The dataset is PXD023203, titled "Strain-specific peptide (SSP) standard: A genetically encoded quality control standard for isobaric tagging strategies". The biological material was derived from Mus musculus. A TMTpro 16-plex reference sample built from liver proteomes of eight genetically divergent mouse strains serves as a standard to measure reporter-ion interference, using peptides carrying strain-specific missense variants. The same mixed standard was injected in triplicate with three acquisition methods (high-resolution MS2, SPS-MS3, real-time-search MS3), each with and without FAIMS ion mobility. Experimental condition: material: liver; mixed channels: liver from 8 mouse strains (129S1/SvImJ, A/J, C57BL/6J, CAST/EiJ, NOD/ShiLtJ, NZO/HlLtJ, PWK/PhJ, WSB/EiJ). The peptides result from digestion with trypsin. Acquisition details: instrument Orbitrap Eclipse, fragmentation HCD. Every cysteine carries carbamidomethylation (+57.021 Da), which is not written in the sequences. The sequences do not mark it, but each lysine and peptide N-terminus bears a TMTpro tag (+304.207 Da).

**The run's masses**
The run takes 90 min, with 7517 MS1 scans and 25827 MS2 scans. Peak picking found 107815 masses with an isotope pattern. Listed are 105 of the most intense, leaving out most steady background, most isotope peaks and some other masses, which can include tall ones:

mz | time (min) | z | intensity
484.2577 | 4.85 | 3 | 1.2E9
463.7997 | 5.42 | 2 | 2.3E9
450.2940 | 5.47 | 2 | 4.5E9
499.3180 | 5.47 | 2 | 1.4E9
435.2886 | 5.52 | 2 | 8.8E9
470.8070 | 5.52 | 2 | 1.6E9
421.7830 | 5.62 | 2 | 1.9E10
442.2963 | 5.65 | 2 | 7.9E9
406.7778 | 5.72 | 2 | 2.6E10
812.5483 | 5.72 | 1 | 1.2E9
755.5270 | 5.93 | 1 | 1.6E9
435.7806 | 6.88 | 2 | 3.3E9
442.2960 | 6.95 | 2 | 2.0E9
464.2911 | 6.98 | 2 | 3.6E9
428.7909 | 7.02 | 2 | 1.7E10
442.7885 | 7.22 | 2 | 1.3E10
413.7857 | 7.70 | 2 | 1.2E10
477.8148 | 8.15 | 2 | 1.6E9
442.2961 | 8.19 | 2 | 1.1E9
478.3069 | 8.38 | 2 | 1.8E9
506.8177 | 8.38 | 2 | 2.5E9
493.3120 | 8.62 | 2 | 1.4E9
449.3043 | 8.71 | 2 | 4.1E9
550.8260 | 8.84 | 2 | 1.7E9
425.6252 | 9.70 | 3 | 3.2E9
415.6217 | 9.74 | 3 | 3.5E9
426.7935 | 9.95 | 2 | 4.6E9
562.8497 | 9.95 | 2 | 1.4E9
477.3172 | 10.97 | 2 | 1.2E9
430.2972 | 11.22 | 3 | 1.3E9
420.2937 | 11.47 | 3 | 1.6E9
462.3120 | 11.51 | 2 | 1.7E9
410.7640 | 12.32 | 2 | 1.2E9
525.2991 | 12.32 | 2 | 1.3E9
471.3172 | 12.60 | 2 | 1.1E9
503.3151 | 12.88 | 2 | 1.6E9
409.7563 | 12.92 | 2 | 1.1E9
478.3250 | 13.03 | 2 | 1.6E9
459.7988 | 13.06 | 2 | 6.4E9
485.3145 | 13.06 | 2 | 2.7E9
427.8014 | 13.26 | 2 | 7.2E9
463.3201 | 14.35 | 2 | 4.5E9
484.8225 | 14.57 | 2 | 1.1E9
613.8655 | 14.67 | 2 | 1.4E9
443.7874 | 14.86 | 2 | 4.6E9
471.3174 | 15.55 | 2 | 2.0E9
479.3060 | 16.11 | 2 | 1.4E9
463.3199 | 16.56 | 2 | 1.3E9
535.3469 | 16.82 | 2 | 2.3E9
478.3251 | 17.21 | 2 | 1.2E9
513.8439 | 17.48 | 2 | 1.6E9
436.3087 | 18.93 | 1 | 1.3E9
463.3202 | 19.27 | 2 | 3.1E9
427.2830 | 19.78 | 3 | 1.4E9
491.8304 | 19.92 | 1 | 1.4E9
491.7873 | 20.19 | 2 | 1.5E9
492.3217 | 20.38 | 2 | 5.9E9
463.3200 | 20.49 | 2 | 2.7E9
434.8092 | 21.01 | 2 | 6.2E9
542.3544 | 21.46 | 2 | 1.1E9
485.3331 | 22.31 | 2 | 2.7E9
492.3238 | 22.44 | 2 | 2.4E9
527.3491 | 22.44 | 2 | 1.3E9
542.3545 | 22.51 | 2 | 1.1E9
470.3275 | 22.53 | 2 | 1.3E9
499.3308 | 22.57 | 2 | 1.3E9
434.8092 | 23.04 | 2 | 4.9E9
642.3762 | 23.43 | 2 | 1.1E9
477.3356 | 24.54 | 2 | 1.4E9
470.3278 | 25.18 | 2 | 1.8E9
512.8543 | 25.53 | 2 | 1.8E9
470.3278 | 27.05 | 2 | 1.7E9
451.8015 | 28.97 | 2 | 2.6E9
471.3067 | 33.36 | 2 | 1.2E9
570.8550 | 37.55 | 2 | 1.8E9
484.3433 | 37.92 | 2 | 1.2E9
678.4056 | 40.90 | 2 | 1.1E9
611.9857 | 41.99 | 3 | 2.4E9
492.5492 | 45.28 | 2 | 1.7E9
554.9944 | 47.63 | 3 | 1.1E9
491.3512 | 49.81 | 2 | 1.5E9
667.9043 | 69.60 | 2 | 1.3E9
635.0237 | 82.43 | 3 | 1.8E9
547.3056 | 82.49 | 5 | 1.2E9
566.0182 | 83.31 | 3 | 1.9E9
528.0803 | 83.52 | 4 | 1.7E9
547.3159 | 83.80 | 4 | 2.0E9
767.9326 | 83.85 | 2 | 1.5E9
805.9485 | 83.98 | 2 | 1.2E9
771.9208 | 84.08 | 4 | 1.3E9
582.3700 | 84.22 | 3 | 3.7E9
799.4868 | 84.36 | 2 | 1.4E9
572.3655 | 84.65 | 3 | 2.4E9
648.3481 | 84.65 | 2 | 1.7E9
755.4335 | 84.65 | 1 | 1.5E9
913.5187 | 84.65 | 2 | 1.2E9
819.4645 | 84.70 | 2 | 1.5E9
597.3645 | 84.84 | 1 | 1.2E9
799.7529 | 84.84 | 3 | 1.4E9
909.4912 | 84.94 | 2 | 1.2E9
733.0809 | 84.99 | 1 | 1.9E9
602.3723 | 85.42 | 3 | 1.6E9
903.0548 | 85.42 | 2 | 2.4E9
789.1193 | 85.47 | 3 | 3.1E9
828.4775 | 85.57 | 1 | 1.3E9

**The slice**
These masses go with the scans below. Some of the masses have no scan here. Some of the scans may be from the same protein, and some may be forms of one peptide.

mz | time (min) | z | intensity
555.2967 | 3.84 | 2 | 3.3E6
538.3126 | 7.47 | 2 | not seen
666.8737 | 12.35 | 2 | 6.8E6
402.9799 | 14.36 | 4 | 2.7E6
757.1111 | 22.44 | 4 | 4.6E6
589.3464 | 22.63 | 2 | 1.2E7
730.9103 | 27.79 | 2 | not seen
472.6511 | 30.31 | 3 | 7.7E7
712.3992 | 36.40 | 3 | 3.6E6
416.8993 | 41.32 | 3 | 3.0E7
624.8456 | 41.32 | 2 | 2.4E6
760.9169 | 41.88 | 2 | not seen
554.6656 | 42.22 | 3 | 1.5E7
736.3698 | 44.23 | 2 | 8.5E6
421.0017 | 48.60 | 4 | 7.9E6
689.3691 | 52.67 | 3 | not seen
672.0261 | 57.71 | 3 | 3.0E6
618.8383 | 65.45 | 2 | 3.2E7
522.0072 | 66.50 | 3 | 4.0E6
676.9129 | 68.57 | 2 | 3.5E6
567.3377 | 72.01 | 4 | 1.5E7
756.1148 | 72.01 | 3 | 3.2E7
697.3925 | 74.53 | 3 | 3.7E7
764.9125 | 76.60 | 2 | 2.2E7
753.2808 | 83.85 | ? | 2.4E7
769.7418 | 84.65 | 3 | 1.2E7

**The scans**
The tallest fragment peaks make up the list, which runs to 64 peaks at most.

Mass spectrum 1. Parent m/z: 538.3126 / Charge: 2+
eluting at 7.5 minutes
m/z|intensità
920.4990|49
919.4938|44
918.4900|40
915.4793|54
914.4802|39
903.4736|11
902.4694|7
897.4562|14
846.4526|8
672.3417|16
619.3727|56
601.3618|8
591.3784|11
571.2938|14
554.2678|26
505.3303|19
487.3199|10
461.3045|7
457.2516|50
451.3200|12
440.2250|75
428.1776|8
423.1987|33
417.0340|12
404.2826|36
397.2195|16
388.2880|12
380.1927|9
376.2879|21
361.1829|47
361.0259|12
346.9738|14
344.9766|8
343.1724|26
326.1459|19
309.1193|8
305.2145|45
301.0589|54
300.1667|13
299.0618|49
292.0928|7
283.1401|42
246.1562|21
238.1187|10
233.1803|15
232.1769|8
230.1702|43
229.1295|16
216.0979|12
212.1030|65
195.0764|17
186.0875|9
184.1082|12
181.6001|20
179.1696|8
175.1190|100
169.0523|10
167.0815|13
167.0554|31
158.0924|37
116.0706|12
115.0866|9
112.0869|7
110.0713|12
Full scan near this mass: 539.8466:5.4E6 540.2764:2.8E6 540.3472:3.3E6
Shortlist:
- VTNPNAR (very high)
Source protein: Large ribosomal subunit protein eL32 (Rpl32, P62911)
Identified fragments:
| m/z | ion |
|---|---|
| 112.0869 | imm. R-NH3 |
| 158.0924 | y1-NH3 |
| 175.1190 | y1 |
| 229.1295 | y4++ |
| 246.1562 | y2 |
| 283.1401 | internal PNA |
| 305.2145 | tag ion |
| 326.1459 | internal NPN |
| 343.1724 | y3-NH3 |
| 376.2879 | a1 |
| 404.2826 | b1 |
| 440.2250 | y4-NH3 |
| 457.2516 | y4 |
| 487.3199 | b2-H2O |
| 505.3303 | b2 |
| 554.2678 | y5-NH3 |
| 571.2938 | y5 |
| 591.3784 | a3 |
| 601.3618 | b3-H2O |
| 619.3727 | b3 |
| 672.3417 | y6 |

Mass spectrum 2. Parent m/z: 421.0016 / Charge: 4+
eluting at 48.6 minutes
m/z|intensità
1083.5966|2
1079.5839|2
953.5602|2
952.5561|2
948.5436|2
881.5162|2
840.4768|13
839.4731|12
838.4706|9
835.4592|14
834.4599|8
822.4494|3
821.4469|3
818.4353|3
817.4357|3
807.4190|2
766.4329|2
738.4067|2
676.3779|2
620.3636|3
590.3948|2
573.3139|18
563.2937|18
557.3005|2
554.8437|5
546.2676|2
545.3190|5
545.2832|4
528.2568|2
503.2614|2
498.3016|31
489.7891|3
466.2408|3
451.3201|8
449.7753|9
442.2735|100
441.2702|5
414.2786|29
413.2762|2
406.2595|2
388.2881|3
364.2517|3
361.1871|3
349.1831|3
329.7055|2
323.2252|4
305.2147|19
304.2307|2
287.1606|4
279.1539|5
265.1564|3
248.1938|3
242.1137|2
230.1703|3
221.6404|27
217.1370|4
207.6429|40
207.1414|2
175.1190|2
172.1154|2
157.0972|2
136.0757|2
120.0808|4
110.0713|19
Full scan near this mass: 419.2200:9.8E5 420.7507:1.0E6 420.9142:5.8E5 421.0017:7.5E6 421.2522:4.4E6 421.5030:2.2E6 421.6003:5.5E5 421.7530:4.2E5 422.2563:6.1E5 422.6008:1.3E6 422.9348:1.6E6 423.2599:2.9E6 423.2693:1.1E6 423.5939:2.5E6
Shortlist:
- HMLPSGFRK (very high)
Source protein: Large ribosomal subunit protein eL32 (Rpl32, P62911)
Identified fragments:
| m/z | ion |
|---|---|
| 110.0713 | imm. H |
| 120.0808 | imm. F |
| 221.6404 | b1++ |
| 242.1137 | internal PSG |
| 287.1606 | b2++ |
| 305.2147 | tag ion |
| 406.2595 | y4++ |
| 414.2786 | a1 |
| 442.2735 | b1 |
| 449.7753 | y5++ |
| 451.3201 | y1 |
| 489.7891 | y6-NH3++ |
| 498.3016 | y6++ |
| 545.2832 | internal PSGFR |
| 545.3190 | a2 |
| 554.8437 | y7++ |
| 573.3139 | b2 |
| 590.3948 | y2-NH3 |
| 620.3636 | y8++ |
| 881.5162 | y5-NH3 |

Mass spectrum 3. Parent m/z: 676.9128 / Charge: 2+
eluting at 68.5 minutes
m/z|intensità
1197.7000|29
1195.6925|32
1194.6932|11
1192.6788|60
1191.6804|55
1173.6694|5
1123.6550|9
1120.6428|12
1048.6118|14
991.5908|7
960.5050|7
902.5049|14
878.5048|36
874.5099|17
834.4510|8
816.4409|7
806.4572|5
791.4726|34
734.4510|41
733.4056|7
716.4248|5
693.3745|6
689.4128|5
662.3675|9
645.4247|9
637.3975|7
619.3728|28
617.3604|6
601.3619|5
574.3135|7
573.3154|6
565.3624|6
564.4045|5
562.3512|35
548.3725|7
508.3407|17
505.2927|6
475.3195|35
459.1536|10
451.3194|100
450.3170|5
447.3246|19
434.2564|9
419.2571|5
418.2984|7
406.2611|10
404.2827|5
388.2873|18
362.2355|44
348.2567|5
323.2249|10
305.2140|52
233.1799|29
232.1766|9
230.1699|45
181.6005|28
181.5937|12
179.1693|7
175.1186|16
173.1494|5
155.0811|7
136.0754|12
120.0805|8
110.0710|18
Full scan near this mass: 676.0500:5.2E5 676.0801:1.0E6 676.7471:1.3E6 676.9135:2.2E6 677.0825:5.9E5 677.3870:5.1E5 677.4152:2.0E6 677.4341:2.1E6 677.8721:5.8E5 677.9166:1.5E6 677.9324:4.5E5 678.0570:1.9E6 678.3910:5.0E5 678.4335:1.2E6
Shortlist:
- GISGPWK (very high)
Source protein: Aldehyde oxidase 1 (Aox1, O54754)
Identified fragments:
| m/z | ion |
|---|---|
| 305.2140 | tag ion |
| 362.2355 | b1 |
| 447.3246 | a2 |
| 451.3194 | y1 |
| 475.3195 | b2 |
| 562.3512 | b3 |
| 601.3619 | b4-H2O |
| 619.3728 | b4 |
| 637.3975 | y2 |
| 716.4248 | b5 |
| 734.4510 | y3 |
| 791.4726 | y4 |
| 874.5099 | a6 |
| 878.5048 | y5 |
| 902.5049 | b6 |
| 991.5908 | y6 |

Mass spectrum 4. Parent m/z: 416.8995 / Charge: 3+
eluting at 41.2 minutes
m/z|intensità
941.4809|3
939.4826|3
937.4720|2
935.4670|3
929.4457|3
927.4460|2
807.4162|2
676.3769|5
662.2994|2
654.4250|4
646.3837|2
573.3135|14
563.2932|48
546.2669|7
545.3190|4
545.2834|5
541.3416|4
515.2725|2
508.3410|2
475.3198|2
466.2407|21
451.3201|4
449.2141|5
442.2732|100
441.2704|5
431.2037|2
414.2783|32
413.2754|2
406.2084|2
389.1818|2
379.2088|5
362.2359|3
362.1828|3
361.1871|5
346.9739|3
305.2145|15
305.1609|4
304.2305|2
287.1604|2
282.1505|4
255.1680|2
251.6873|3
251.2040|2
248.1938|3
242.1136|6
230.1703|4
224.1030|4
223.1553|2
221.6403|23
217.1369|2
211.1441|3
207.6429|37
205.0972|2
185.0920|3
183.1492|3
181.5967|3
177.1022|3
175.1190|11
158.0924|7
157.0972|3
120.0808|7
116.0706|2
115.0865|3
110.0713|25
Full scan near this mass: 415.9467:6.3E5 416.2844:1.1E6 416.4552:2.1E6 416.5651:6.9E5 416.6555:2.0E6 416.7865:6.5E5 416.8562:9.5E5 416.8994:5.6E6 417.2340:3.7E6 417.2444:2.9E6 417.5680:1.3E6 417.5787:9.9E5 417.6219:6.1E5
Compared with scan 2, the neutral mass is about 432.30 Da lighter. Recurring here: scan 2's b1, b1++, b2 and b2++. Moved by the same mass, divided by the ion's charge: that scan's y6++ to 282.1505 (y5++ here).
Shortlist:
- HMLPSGFR (very high)
Source protein: Large ribosomal subunit protein eL32 (Rpl32, P62911)
Identified fragments:
| m/z | ion |
|---|---|
| 110.0713 | imm. H |
| 120.0808 | imm. F |
| 157.0972 | internal PS-CO |
| 158.0924 | y1-NH3 |
| 175.1190 | y1 |
| 177.1022 | internal GF-CO |
| 181.5967 | y3-NH3++ |
| 183.1492 | internal LP-CO |
| 185.0920 | internal PS |
| 205.0972 | internal GF |
| 211.1441 | internal LP |
| 221.6403 | b1++ |
| 224.1030 | internal PSG-H2O |
| 242.1136 | internal PSG |
| 282.1505 | y5++ |
| 287.1604 | b2++ |
| 305.1609 | y2-NH3 |
| 305.2145 | tag ion |
| 362.1828 | y3-NH3 |
| 379.2088 | y3 |
| 389.1818 | internal PSGF |
| 414.2783 | a1 |
| 442.2732 | b1 |
| 449.2141 | y4-NH3 |
| 466.2407 | y4 |
| 545.2834 | y5-H2O |
| 545.3190 | a2 |
| 546.2669 | y5-NH3 |
| 563.2932 | y5 |
| 573.3135 | b2 |
| 676.3769 | y6 |
| 807.4162 | y7 |

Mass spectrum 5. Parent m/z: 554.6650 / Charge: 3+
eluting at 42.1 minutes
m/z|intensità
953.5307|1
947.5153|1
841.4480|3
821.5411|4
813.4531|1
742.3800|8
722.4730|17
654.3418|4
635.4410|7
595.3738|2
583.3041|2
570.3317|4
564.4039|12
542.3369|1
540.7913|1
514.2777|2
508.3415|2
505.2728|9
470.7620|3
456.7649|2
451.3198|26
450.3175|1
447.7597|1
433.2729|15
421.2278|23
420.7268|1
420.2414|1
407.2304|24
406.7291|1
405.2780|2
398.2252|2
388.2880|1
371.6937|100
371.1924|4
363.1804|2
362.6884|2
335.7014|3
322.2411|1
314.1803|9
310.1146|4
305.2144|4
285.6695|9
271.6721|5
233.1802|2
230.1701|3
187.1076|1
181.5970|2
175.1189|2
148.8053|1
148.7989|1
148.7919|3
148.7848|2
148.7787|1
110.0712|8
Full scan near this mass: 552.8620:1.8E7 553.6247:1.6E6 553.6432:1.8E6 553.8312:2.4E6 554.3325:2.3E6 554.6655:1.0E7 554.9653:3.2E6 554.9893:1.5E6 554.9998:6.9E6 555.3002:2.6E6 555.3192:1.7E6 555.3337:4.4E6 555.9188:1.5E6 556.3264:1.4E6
Shortlist:
- QHGDVVSAIK (very high)
Source protein: Na(+)/H(+) exchange regulatory cofactor NHE-RF1 (Nherf1, P70441)
Identified fragments:
| m/z | ion |
|---|---|
| 110.0712 | imm. H |
| 187.1076 | internal VS |
| 285.6695 | b2++ |
| 305.2144 | tag ion |
| 310.1146 | internal HGD |
| 314.1803 | b3++ |
| 362.6884 | b4-H2O++ |
| 363.1804 | b4-NH3++ |
| 371.1924 | internal GDVV |
| 371.6937 | b4++ |
| 405.2780 | a1 |
| 421.2278 | b5++ |
| 433.2729 | b1 |
| 451.3198 | y1 |
| 470.7620 | b6++ |
| 505.2728 | b7-H2O++ |
| 514.2777 | b7++ |
| 540.7913 | b8-H2O++ |
| 542.3369 | a2 |
| 564.4039 | y2 |
| 570.3317 | b2 |
| 635.4410 | y3 |
| 722.4730 | y4 |
| 742.3800 | b4 |
| 813.4531 | a5 |
| 821.5411 | y5 |
| 841.4480 | b5 |

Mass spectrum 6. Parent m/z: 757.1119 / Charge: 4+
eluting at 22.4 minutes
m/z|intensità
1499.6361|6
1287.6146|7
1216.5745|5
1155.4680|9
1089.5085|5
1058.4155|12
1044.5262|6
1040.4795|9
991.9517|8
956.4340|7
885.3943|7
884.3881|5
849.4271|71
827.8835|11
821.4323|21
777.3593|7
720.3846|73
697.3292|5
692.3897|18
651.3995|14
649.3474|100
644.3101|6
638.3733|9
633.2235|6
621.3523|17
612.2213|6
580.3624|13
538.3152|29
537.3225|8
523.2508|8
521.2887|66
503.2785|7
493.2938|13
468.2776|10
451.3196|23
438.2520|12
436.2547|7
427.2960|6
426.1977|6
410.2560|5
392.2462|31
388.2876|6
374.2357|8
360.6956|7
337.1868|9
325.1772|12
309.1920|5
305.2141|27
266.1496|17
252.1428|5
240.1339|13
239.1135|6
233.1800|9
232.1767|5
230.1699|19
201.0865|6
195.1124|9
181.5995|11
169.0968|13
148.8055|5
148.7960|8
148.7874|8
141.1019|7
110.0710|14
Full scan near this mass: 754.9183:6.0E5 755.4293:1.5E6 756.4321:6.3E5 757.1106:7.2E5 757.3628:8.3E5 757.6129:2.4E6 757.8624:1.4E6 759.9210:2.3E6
Shortlist:
- SEQAEPPAAADTHEAGDQNEAEK with a sodium ion in place of a proton (+21.982 Da) (unlocalised) (high)
Source protein: Na(+)/H(+) exchange regulatory cofactor NHE-RF1 (Nherf1, P70441)
Identified fragments:
| m/z | ion |
|---|---|
| 110.0710 | imm. H |
| 141.1019 | internal PA-CO |
| 169.0968 | internal PA |
| 195.1124 | internal PP |
| 201.0865 | internal AE |
| 239.1135 | internal TH |
| 240.1339 | internal PAA |
| 266.1496 | internal PPA |
| 305.2141 | tag ion |
| 337.1868 | internal PPAA |
| 392.2462 | b1 |
| 426.1977 | internal QAEP |
| 451.3196 | y1 |
| 493.2938 | a2 |
| 503.2785 | b2-H2O |
| 521.2887 | b2 |
| 523.2508 | internal PPAAAD |
| 580.3624 | y2 |
| 621.3523 | a3 |
| 644.3101 | y9++ |
| 649.3474 | b3 |
| 651.3995 | y3 |
| 692.3897 | a4 |
| 720.3846 | b4 |
| 777.3593 | y11++ |
| 821.4323 | a5 |
| 827.8835 | y12++ |
| 849.4271 | b5 |
| 885.3943 | y13++ |
| 956.4340 | y15++ |
| 991.9517 | y16++ |
| 1040.4795 | y17++ |
| 1216.5745 | y8 |
| 1287.6146 | y9 |

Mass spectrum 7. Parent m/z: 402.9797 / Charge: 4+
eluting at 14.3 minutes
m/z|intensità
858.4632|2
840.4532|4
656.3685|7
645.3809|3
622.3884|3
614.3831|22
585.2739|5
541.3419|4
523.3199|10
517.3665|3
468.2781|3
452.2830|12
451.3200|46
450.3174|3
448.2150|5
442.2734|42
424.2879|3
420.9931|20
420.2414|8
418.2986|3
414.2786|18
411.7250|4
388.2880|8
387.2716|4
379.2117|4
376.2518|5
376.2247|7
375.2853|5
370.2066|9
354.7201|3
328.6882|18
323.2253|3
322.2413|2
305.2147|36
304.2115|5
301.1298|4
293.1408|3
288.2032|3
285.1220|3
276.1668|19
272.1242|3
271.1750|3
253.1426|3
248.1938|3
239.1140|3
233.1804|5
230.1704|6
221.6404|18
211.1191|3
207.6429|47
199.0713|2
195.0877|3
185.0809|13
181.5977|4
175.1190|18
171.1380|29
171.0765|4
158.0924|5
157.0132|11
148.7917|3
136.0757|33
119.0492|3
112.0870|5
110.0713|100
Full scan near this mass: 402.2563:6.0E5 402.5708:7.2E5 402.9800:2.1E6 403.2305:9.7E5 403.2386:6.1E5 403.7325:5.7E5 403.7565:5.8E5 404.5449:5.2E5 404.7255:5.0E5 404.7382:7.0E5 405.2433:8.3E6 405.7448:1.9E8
Shortlist:
- HVDTTHYK (very high)
Source protein: Aldehyde oxidase 1 (Aox1, O54754)
Identified fragments:
| m/z | ion |
|---|---|
| 110.0713 | imm. H |
| 136.0757 | imm. Y |
| 211.1191 | internal TH-CO |
| 221.6404 | b1++ |
| 239.1140 | internal TH |
| 271.1750 | b2++ |
| 301.1298 | internal HY |
| 305.2147 | tag ion |
| 328.6882 | b3++ |
| 370.2066 | b4-H2O++ |
| 376.2247 | y3++ |
| 379.2117 | b4++ |
| 414.2786 | a1 |
| 442.2734 | b1 |
| 451.3200 | y1 |
| 541.3419 | b2 |
| 614.3831 | y2 |
| 656.3685 | b3 |
| 840.4532 | b5-H2O |
| 858.4632 | b5 |

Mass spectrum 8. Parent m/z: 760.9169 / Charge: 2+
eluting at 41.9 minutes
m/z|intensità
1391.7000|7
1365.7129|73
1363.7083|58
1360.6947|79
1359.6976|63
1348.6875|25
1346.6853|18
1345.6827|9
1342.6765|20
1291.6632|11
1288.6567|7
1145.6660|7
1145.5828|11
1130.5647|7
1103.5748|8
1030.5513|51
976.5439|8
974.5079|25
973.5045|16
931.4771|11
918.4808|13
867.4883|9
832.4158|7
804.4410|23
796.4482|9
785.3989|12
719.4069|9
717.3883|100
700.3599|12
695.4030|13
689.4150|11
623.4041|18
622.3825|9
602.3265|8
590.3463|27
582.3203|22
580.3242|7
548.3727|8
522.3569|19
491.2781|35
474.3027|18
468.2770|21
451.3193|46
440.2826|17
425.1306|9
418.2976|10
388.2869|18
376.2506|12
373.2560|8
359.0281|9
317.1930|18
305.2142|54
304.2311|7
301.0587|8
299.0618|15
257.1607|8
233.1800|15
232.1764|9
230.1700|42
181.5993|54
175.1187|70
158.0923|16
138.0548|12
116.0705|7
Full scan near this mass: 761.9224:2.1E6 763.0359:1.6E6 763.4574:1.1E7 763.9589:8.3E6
Shortlist:
- ADVVDNETVVR (very high)
Source protein: Epithelial splicing regulatory protein 2 (Esrp2, Q8K0G8)
Identified fragments:
| m/z | ion |
|---|---|
| 158.0923 | y1-NH3 |
| 175.1187 | y1 |
| 257.1607 | y2-NH3 |
| 305.2142 | tag ion |
| 373.2560 | y3 |
| 376.2506 | b1 |
| 474.3027 | y4 |
| 491.2781 | b2 |
| 590.3463 | b3 |
| 689.4150 | b4 |
| 700.3599 | y6-NH3 |
| 717.3883 | y6 |
| 804.4410 | b5 |
| 832.4158 | y7 |
| 918.4808 | b6 |
| 931.4771 | y8 |
| 1030.5513 | y9 |
| 1130.5647 | b8-H2O |
| 1145.5828 | y10 |

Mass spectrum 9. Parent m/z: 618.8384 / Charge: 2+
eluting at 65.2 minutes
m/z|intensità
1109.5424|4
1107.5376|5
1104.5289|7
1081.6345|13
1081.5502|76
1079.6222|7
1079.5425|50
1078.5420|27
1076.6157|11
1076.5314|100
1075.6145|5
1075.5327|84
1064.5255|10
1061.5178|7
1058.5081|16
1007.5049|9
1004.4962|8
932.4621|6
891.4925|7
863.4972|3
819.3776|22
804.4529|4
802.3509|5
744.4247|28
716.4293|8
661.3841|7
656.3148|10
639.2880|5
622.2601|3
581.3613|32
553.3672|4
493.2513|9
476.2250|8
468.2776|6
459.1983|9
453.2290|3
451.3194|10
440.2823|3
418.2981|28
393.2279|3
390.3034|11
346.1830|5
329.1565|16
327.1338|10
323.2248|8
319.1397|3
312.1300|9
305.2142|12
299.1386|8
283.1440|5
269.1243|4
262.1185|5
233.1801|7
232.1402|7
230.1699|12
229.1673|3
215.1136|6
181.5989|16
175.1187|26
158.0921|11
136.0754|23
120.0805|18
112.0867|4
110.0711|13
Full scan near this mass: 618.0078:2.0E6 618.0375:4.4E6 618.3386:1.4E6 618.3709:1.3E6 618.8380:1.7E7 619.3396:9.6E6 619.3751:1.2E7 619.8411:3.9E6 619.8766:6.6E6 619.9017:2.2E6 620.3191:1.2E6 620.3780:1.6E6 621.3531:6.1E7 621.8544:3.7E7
Shortlist:
- LYYFNGR (very high)
Source protein: Glutathione S-transferase A4 (Gsta4, P24472)
Identified fragments:
| m/z | ion |
|---|---|
| 112.0867 | imm. R-NH3 |
| 120.0805 | imm. F |
| 136.0754 | imm. Y |
| 158.0921 | y1-NH3 |
| 175.1187 | y1 |
| 215.1136 | y2-NH3 |
| 232.1402 | y2 |
| 305.2142 | tag ion |
| 319.1397 | internal FNG |
| 329.1565 | y3-NH3 |
| 346.1830 | y3 |
| 390.3034 | a1 |
| 418.2981 | b1 |
| 476.2250 | y4-NH3 |
| 493.2513 | y4 |
| 553.3672 | a2 |
| 581.3613 | b2 |
| 639.2880 | y5-NH3 |
| 656.3148 | y5 |
| 716.4293 | a3 |
| 744.4247 | b3 |
| 802.3509 | y6-NH3 |
| 819.3776 | y6 |
| 863.4972 | a4 |
| 891.4925 | b4 |

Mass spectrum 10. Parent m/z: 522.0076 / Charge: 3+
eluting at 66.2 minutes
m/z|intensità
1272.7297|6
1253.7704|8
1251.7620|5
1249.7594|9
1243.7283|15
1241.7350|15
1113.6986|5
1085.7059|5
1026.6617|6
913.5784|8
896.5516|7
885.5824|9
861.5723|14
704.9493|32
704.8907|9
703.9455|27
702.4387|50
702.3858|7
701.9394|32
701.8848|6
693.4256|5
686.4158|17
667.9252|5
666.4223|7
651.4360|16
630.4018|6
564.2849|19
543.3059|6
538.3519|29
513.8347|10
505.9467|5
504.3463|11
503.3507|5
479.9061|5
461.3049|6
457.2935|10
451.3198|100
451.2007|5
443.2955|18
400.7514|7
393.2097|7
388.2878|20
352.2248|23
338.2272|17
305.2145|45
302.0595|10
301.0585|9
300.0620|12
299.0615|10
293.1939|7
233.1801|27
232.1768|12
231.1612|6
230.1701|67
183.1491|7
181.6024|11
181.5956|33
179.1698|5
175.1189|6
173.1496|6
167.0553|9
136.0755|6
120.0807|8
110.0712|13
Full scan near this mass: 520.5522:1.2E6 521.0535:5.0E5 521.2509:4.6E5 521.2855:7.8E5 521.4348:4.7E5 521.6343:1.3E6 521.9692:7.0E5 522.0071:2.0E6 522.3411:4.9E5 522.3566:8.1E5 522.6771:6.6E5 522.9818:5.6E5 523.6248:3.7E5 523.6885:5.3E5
Shortlist:
- RLEPIISK (very high)
Source protein: Aldehyde oxidase 1 (Aox1, O54754)
Identified fragments:
| m/z | ion |
|---|---|
| 231.1612 | b1++ |
| 305.2145 | tag ion |
| 352.2248 | b3++ |
| 400.7514 | b4++ |
| 451.3198 | y1 |
| 457.2935 | b5++ |
| 513.8347 | b6++ |
| 538.3519 | y2 |
| 651.4360 | y3 |
| 686.4158 | b3-NH3 |
| 861.5723 | y5 |
| 885.5824 | a5 |
| 896.5516 | b5-NH3 |
| 913.5784 | b5 |
| 1026.6617 | b6 |
| 1085.7059 | a7 |
| 1113.6986 | b7 |

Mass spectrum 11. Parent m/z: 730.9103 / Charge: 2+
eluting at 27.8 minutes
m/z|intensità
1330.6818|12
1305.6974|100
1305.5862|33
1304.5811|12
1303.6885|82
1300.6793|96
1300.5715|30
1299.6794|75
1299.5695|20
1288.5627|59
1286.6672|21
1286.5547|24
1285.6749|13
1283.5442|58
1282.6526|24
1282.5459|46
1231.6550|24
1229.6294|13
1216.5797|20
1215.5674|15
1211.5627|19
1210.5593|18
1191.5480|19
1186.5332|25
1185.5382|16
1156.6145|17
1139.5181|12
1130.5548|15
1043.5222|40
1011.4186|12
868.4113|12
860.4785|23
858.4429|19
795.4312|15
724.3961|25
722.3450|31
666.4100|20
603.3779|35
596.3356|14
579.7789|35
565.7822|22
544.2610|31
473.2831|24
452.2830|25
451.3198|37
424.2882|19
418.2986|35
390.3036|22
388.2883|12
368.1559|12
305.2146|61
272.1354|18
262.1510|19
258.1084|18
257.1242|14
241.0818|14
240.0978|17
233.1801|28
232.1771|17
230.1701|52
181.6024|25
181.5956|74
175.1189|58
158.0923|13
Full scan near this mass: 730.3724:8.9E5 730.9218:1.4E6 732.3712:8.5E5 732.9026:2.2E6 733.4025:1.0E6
Shortlist:
- LGQEQQALNR (very high)
Source protein: Cingulin (Cgn, P59242)
Identified fragments:
| m/z | ion |
|---|---|
| 158.0923 | y1-NH3 |
| 175.1189 | y1 |
| 272.1354 | y2-NH3 |
| 305.2146 | tag ion |
| 390.3036 | a1 |
| 418.2986 | b1 |
| 473.2831 | y4 |
| 603.3779 | b3 |
| 858.4429 | y7 |
| 860.4785 | b5 |
| 1043.5222 | y9 |

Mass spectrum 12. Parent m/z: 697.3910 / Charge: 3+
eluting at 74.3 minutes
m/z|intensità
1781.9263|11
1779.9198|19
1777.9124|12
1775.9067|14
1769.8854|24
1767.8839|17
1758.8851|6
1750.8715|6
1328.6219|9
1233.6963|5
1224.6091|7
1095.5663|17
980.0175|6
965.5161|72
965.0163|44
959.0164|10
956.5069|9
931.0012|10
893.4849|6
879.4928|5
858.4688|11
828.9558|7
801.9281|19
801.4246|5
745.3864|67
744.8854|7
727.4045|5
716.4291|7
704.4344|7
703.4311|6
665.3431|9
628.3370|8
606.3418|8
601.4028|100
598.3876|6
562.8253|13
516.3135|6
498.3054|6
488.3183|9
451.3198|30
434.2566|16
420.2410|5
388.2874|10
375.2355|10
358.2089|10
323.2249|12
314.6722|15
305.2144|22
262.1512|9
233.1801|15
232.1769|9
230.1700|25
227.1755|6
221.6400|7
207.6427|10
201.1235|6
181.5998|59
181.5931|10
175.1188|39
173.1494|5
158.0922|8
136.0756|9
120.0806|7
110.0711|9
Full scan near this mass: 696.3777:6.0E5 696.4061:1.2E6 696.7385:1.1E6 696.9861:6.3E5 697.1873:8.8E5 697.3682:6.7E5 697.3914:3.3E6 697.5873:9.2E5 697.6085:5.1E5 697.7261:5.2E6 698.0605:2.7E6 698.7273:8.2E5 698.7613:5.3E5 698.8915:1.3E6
Shortlist:
- EKEESYDLILSR (very high)
Source protein: Glutathione S-transferase A4 (Gsta4, P24472)
Identified fragments:
| m/z | ion |
|---|---|
| 136.0756 | imm. Y |
| 158.0922 | y1-NH3 |
| 175.1188 | y1 |
| 262.1512 | y2 |
| 305.2144 | tag ion |
| 358.2089 | y3-NH3 |
| 375.2355 | y3 |
| 434.2566 | b1 |
| 488.3183 | y4 |
| 498.3054 | b3++ |
| 562.8253 | b4++ |
| 601.4028 | y5 |
| 606.3418 | b5++ |
| 716.4291 | y6 |
| 745.3864 | b7++ |
| 801.9281 | b8++ |
| 828.9558 | y11++ |
| 858.4688 | b9++ |
| 879.4928 | y7 |
| 1095.5663 | y9 |
| 1224.6091 | y10 |

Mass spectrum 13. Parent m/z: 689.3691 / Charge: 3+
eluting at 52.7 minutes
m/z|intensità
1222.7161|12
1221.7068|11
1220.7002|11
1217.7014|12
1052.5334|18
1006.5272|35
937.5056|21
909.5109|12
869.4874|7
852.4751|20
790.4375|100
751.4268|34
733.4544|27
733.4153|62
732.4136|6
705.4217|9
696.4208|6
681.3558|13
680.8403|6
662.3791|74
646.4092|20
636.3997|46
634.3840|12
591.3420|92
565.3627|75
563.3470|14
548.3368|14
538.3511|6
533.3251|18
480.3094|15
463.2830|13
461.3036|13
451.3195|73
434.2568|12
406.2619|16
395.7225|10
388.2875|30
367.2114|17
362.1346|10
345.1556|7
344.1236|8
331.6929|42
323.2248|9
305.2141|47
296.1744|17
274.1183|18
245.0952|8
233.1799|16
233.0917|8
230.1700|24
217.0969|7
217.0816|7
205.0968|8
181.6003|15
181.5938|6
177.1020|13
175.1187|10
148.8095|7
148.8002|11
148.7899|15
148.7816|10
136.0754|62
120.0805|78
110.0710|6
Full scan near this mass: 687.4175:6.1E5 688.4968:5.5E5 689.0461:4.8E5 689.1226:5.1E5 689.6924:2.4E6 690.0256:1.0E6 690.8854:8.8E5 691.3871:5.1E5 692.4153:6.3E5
Shortlist:
- TGQAPGFSYTDANK isolated at M+1 (very high)
Source protein: Cytochrome c, testis-specific (Cyct, P00015)
Identified fragments:
| m/z | ion |
|---|---|
| 120.0805 | imm. F |
| 136.0754 | imm. Y |
| 177.1020 | internal GF-CO |
| 205.0968 | internal GF |
| 217.0816 | internal TD |
| 305.2141 | tag ion |
| 367.2114 | y4-H2O++ |
| 406.2619 | b1 |
| 451.3195 | y1 |
| 463.2830 | b2 |
| 548.3368 | y2-NH3 |
| 563.3470 | a3 |
| 565.3627 | y2 |
| 591.3420 | b3 |
| 634.3840 | a4 |
| 636.3997 | y3 |
| 662.3791 | b4 |
| 733.4153 | y4-H2O |
| 751.4268 | y4 |
| 852.4751 | y5 |

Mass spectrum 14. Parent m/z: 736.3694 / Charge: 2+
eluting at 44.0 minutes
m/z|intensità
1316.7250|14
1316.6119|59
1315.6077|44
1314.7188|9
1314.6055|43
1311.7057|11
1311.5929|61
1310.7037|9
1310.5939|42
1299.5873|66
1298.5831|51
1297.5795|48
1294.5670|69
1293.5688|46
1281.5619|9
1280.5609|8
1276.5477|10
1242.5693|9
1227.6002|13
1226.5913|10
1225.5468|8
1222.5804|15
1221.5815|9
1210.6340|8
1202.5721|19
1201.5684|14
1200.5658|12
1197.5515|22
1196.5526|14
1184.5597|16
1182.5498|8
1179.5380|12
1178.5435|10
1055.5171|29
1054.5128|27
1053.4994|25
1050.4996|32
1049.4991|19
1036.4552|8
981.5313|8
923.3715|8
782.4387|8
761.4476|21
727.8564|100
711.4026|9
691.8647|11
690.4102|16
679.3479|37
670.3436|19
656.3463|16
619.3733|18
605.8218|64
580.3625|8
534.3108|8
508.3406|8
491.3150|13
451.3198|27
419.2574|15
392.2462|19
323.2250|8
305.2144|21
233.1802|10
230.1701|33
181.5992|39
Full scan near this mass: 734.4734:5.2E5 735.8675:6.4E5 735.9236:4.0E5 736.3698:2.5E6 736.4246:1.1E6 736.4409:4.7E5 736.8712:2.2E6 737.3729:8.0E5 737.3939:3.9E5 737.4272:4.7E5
Shortlist: not identified

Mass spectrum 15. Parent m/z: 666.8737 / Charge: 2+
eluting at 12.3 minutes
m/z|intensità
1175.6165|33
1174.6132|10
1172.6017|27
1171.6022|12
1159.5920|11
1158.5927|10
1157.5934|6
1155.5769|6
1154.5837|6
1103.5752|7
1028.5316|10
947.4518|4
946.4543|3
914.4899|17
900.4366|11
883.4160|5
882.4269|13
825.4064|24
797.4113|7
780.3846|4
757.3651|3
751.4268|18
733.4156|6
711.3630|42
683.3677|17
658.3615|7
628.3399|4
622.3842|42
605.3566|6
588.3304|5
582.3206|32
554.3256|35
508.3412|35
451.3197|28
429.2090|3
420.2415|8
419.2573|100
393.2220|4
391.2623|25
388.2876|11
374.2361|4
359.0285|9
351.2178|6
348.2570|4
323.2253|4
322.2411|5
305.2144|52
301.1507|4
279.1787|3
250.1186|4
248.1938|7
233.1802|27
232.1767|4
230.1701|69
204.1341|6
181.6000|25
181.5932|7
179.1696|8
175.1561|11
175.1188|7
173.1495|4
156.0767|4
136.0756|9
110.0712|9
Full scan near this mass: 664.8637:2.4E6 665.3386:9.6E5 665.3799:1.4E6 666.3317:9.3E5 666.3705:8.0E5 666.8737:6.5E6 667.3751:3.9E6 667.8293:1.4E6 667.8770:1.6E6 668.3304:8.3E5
Shortlist:
- NYEGGGK (very high)
Source protein: Coiled-coil domain containing 168 (Ccdc168, A0A571BEV2)
Identified fragments:
| m/z | ion |
|---|---|
| 136.0756 | imm. Y |
| 305.2144 | tag ion |
| 391.2623 | a1 |
| 419.2573 | b1 |
| 451.3197 | y1 |
| 508.3412 | y2 |
| 554.3256 | a2 |
| 582.3206 | b2 |
| 605.3566 | y4-NH3 |
| 622.3842 | y4 |
| 658.3615 | parent-NH3++ |
| 683.3677 | a3 |
| 711.3630 | b3 |
| 733.4156 | y5-H2O |
| 751.4268 | y5 |
| 797.4113 | a5 |
| 825.4064 | b5 |
| 882.4269 | b6 |
| 914.4899 | y6 |

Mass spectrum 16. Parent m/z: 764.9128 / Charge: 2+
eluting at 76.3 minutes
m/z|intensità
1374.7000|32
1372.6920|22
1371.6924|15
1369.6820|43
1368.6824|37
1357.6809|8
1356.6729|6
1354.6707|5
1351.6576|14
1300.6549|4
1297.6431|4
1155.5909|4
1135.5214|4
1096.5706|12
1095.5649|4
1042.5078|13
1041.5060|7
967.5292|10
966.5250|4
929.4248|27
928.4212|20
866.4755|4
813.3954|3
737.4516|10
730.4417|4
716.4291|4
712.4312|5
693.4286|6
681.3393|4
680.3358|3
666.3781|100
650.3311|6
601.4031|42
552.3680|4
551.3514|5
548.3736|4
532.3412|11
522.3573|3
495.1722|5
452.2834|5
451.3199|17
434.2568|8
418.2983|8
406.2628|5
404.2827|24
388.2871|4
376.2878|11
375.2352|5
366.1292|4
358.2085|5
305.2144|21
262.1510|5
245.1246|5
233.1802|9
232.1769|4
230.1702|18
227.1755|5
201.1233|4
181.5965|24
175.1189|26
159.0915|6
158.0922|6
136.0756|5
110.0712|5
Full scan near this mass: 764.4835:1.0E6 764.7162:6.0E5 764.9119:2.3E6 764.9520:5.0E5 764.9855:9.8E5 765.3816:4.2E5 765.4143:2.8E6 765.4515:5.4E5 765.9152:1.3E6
Relative to scan 12, the neutral mass is about 561.34 Da lighter. Shared peaks include that scan's b1, y1, y2, y3, y5, y6 and y9.
Shortlist:
- EESYDLILSR (very high)
Source protein: Glutathione S-transferase A4 (Gsta4, P24472)
Identified fragments:
| m/z | ion |
|---|---|
| 136.0756 | imm. Y |
| 158.0922 | y1-NH3 |
| 175.1189 | y1 |
| 245.1246 | y2-NH3 |
| 262.1510 | y2 |
| 305.2144 | tag ion |
| 358.2085 | y3-NH3 |
| 366.1292 | internal SYD |
| 375.2352 | y3 |
| 406.2628 | a1 |
| 434.2568 | b1 |
| 495.1722 | internal ESYD |
| 601.4031 | y5 |
| 650.3311 | b3 |
| 716.4291 | y6 |
| 813.3954 | b4 |
| 928.4212 | b5 |
| 966.5250 | y8 |
| 1041.5060 | b6 |
| 1095.5649 | y9 |

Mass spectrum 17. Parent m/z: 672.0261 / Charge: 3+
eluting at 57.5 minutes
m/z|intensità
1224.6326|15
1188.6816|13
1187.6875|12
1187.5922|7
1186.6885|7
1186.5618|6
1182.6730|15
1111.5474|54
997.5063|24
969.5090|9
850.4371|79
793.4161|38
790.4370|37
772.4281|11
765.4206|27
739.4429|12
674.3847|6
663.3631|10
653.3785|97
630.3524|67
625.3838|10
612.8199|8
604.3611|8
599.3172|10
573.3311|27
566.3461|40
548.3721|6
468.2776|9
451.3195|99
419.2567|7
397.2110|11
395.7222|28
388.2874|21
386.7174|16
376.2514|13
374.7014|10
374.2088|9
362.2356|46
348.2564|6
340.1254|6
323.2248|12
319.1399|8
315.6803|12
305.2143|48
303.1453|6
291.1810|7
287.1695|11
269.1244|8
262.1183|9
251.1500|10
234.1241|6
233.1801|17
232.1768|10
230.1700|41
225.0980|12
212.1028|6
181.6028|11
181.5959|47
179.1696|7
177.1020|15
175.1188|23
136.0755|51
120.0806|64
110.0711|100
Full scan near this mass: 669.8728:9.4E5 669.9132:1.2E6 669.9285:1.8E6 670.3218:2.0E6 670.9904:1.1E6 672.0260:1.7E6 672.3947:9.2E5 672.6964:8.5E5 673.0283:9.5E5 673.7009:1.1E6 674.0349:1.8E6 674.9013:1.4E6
Shortlist:
- GPNGYGFNLHSDK (very high)
Source protein: Na(+)/H(+) exchange regulatory cofactor NHE-RF1 (Nherf1, P70441)
Identified fragments:
| m/z | ion |
|---|---|
| 110.0711 | imm. H |
| 120.0806 | imm. F |
| 136.0755 | imm. Y |
| 212.1028 | internal PN |
| 225.0980 | internal HS |
| 234.1241 | internal FN-CO |
| 251.1500 | internal LH |
| 262.1183 | internal FN |
| 269.1244 | internal PNG |
| 305.2143 | tag ion |
| 319.1399 | internal GFN |
| 340.1254 | internal HSD |
| 362.2356 | b1 |
| 386.7174 | y4-H2O++ |
| 395.7222 | y4++ |
| 451.3195 | y1 |
| 566.3461 | y2 |
| 573.3311 | b3 |
| 630.3524 | b4 |
| 653.3785 | y3 |
| 765.4206 | a5 |
| 772.4281 | y4-H2O |
| 790.4370 | y4 |
| 793.4161 | b5 |
| 850.4371 | b6 |
| 969.5090 | a7 |
| 997.5063 | b7 |
| 1111.5474 | b8 |
| 1224.6326 | b9 |

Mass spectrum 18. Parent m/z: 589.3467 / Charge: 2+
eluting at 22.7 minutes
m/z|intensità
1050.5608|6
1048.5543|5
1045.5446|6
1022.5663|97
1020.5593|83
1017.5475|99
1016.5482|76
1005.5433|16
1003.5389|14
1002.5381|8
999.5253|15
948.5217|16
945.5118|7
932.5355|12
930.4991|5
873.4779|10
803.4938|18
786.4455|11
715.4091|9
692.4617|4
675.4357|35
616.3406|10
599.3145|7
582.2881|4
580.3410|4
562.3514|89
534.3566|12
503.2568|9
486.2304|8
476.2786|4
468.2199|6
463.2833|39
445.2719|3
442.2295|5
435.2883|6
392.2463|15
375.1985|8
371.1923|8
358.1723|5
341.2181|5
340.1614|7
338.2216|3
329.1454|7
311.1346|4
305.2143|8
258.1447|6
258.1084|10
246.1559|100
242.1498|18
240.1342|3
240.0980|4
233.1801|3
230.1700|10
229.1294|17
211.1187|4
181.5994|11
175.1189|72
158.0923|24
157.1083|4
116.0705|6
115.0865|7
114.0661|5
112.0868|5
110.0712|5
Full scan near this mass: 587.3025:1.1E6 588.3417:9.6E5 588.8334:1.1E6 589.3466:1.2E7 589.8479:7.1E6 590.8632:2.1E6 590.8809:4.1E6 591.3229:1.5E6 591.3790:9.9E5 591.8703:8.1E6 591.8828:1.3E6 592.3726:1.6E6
Shortlist:
- SAVLQEAR (very high)
Source protein: Coatomer subunit gamma-1 (Copg1, Q9QZE5) (or a close relative)
Identified fragments:
| m/z | ion |
|---|---|
| 112.0868 | imm. R-NH3 |
| 157.1083 | y1-H2O |
| 158.0923 | y1-NH3 |
| 175.1189 | y1 |
| 229.1294 | y2-NH3 |
| 240.0980 | internal QE-H2O |
| 242.1498 | internal LQ |
| 246.1559 | y2 |
| 258.1084 | internal QE |
| 305.2143 | tag ion |
| 311.1346 | internal QEA-H2O |
| 329.1454 | internal QEA |
| 341.2181 | internal VLQ |
| 358.1723 | y3-NH3 |
| 371.1923 | internal LQE |
| 375.1985 | y3 |
| 392.2463 | b1 |
| 435.2883 | a2 |
| 442.2295 | internal LQEA |
| 445.2719 | b2-H2O |
| 463.2833 | b2 |
| 486.2304 | y4-NH3 |
| 503.2568 | y4 |
| 534.3566 | a3 |
| 562.3514 | b3 |
| 580.3410 | parent-H2O++ |
| 599.3145 | y5-NH3 |
| 616.3406 | y5 |
| 675.4357 | b4 |
| 715.4091 | y6 |
| 786.4455 | y7 |
| 803.4938 | b5 |
| 932.5355 | b6 |

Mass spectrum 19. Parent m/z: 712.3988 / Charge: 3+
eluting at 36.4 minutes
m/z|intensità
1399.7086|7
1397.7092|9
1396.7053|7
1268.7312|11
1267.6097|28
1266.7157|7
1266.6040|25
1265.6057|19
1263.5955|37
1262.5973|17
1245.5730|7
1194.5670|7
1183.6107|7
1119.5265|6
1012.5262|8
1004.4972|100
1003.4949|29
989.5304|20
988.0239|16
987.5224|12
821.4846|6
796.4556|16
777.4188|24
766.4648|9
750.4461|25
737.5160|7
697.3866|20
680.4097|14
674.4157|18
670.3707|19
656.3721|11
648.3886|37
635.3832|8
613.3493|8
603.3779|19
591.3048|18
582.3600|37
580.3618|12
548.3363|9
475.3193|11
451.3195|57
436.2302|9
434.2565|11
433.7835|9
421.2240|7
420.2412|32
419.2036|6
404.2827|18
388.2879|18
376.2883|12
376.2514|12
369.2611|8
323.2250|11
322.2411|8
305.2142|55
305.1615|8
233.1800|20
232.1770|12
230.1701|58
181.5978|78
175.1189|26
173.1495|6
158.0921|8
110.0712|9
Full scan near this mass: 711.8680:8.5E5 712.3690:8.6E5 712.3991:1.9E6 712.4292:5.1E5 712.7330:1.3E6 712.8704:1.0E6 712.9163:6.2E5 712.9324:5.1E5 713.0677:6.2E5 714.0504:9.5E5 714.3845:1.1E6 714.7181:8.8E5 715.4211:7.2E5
Shortlist:
- KEQESEVDMK (very high)
Source protein: NADH dehydrogenase [ubiquinone] iron-sulfur protein 8, mitochondrial (Ndufs8, Q8K3J1)
Identified fragments:
| m/z | ion |
|---|---|
| 305.2142 | tag ion |
| 369.2611 | b1++ |
| 433.7835 | b2++ |
| 451.3195 | y1 |
| 582.3600 | y2 |
| 670.3707 | b6++ |
| 697.3866 | y3 |
| 737.5160 | b1 |
| 777.4188 | b8++ |
| 796.4556 | y4 |
| 1012.5262 | y6 |

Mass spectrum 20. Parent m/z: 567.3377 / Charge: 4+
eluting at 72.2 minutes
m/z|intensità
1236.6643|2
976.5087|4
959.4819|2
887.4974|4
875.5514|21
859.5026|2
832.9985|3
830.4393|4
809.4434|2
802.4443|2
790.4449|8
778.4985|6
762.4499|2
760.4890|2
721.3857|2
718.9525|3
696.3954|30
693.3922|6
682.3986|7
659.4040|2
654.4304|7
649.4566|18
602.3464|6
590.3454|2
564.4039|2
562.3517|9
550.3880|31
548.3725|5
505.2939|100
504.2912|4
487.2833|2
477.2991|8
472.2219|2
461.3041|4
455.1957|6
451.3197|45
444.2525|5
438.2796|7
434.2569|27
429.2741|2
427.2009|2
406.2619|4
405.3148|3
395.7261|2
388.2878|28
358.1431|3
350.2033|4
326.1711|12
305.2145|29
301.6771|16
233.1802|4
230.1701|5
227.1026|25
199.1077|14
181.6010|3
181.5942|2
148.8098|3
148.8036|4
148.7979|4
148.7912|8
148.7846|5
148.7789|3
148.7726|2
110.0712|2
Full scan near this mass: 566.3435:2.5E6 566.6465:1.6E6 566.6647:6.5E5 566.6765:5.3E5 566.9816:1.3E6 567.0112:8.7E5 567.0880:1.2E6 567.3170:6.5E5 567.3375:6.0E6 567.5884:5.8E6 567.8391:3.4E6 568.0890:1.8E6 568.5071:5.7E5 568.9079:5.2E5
Shortlist:
- EAPPMEKPEVVK (very high)
Source protein: Small ribosomal subunit protein uS19 (Rps15, P62843)
Identified fragments:
| m/z | ion |
|---|---|
| 199.1077 | internal PE-CO |
| 227.1026 | internal PE |
| 305.2145 | tag ion |
| 326.1711 | internal PEV |
| 358.1431 | internal PME |
| 406.2619 | a1 |
| 429.2741 | y5-H2O++ |
| 434.2569 | b1 |
| 438.2796 | y5++ |
| 451.3197 | y1 |
| 455.1957 | internal PPME |
| 477.2991 | a2 |
| 487.2833 | b2-H2O |
| 505.2939 | b2 |
| 550.3880 | y2 |
| 562.3517 | internal EK |
| 602.3464 | b3 |
| 649.4566 | y3 |
| 654.4304 | y6++ |
| 659.4040 | internal EKP |
| 693.3922 | internal MEK |
| 696.3954 | b7++ |
| 718.9525 | y7++ |
| 760.4890 | y4-H2O |
| 778.4985 | y4 |
| 790.4449 | internal PMEK |
| 802.4443 | a5 |
| 809.4434 | b9++ |
| 830.4393 | b5 |
| 832.9985 | y9++ |
| 875.5514 | y5 |
| 887.4974 | internal PPMEK |
| 959.4819 | b6 |

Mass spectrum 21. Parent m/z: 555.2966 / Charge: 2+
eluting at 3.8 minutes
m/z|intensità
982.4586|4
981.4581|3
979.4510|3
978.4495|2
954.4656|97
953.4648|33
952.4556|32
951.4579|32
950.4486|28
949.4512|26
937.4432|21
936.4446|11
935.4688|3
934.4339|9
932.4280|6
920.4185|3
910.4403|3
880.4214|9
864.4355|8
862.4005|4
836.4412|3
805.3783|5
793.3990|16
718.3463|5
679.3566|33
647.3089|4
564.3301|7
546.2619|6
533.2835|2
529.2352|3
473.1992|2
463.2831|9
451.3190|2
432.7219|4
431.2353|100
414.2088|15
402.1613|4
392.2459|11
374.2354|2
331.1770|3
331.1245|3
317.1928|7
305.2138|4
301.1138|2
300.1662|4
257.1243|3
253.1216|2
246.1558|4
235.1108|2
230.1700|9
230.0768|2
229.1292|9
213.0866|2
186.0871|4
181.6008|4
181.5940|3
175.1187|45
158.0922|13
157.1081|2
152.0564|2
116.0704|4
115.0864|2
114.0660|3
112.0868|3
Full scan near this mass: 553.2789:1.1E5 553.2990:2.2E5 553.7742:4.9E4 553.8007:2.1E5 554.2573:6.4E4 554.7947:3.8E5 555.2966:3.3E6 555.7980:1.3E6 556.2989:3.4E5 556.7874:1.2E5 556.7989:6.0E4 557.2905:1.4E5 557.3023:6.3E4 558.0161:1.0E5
Shortlist:
- SATDNAAR (very high)
Source protein: NADH dehydrogenase [ubiquinone] iron-sulfur protein 8, mitochondrial (Ndufs8, Q8K3J1)
Identified fragments:
| m/z | ion |
|---|---|
| 112.0868 | imm. R-NH3 |
| 157.1081 | y1-H2O |
| 158.0922 | y1-NH3 |
| 175.1187 | y1 |
| 186.0871 | internal NA |
| 229.1292 | y2-NH3 |
| 230.0768 | internal DN |
| 246.1558 | y2 |
| 257.1243 | internal NAA |
| 300.1662 | y3-NH3 |
| 301.1138 | internal DNA |
| 305.2138 | tag ion |
| 317.1928 | y3 |
| 331.1245 | internal TDN |
| 392.2459 | b1 |
| 402.1613 | internal ATDN |
| 414.2088 | y4-NH3 |
| 431.2353 | y4 |
| 463.2831 | b2 |
| 529.2352 | y5-NH3 |
| 546.2619 | y5 |
| 564.3301 | b3 |
| 647.3089 | y6 |
| 679.3566 | b4 |
| 718.3463 | y7 |
| 793.3990 | b5 |
| 836.4412 | a6 |
| 864.4355 | b6 |
| 935.4688 | b7 |

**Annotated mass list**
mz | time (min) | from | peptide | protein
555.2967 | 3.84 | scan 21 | SATDNAAR | Ndufs8
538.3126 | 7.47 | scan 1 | VTNPNAR | Rpl32
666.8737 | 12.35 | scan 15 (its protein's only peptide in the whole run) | NYEGGGK | Ccdc168 (rests on one peptide)
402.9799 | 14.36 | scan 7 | HVDTTHYK | Aox1
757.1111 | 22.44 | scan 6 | SEQAEPPAAADTHEAGDQNEAEK, carrying a sodium ion in place of a proton (+21.982 Da) at an undetermined site | Nherf1
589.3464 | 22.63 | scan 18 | SAVLQEAR | Copg1 (or a close relative)
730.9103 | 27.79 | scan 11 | LGQEQQALNR | Cgn
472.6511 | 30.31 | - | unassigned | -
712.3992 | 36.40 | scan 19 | KEQESEVDMK | Ndufs8
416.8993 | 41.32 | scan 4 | HMLPSGFR | Rpl32
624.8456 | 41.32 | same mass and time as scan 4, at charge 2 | HMLPSGFR | Rpl32
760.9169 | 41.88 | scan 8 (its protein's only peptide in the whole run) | ADVVDNETVVR | Esrp2 (rests on one peptide)
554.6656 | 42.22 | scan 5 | QHGDVVSAIK | Nherf1
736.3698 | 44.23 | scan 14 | unassigned | -
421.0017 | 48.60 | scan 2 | HMLPSGFRK | Rpl32
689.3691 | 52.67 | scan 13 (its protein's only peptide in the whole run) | TGQAPGFSYTDANK isolated at M+1 | Cyct (rests on one peptide)
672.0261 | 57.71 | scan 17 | GPNGYGFNLHSDK | Nherf1
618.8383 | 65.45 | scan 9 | LYYFNGR | Gsta4
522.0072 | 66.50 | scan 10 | RLEPIISK | Aox1
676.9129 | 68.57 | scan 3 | GISGPWK | Aox1
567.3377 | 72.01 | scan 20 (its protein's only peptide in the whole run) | EAPPMEKPEVVK | Rps15 (rests on one peptide)
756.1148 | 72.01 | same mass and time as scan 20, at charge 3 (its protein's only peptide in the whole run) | EAPPMEKPEVVK | Rps15 (rests on one peptide)
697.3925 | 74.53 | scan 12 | EKEESYDLILSR | Gsta4
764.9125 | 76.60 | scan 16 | EESYDLILSR | Gsta4
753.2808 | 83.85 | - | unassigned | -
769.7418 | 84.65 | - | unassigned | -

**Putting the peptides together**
- Scans 1, 2 and 4: 3 peptides of Large ribosomal subunit protein eL32 (Rpl32, P62911). These scans cover residues 68-76 and 122-128 of its 135 residues.
- Scans 3, 7 and 10: 3 peptides of Aldehyde oxidase 1 (Aox1, O54754). These scans cover residues 953-960, 1104-1111 and 1290-1296 of its 1333 residues.
- Scans 5, 6 and 17: 3 peptides of Na(+)/H(+) exchange regulatory cofactor NHE-RF1 (Nherf1, P70441). These scans cover residues 117-139, 155-167 and 206-215 of its 355 residues.
- Scans 9, 12 and 16: 3 peptides of Glutathione S-transferase A4 (Gsta4, P24472). These scans cover residues 7-13 and 116-127 of its 222 residues.
- Scans 19 and 21: 2 peptides of NADH dehydrogenase [ubiquinone] iron-sulfur protein 8, mitochondrial (Ndufs8, Q8K3J1). These scans cover residues 42-59 of its 212 residues.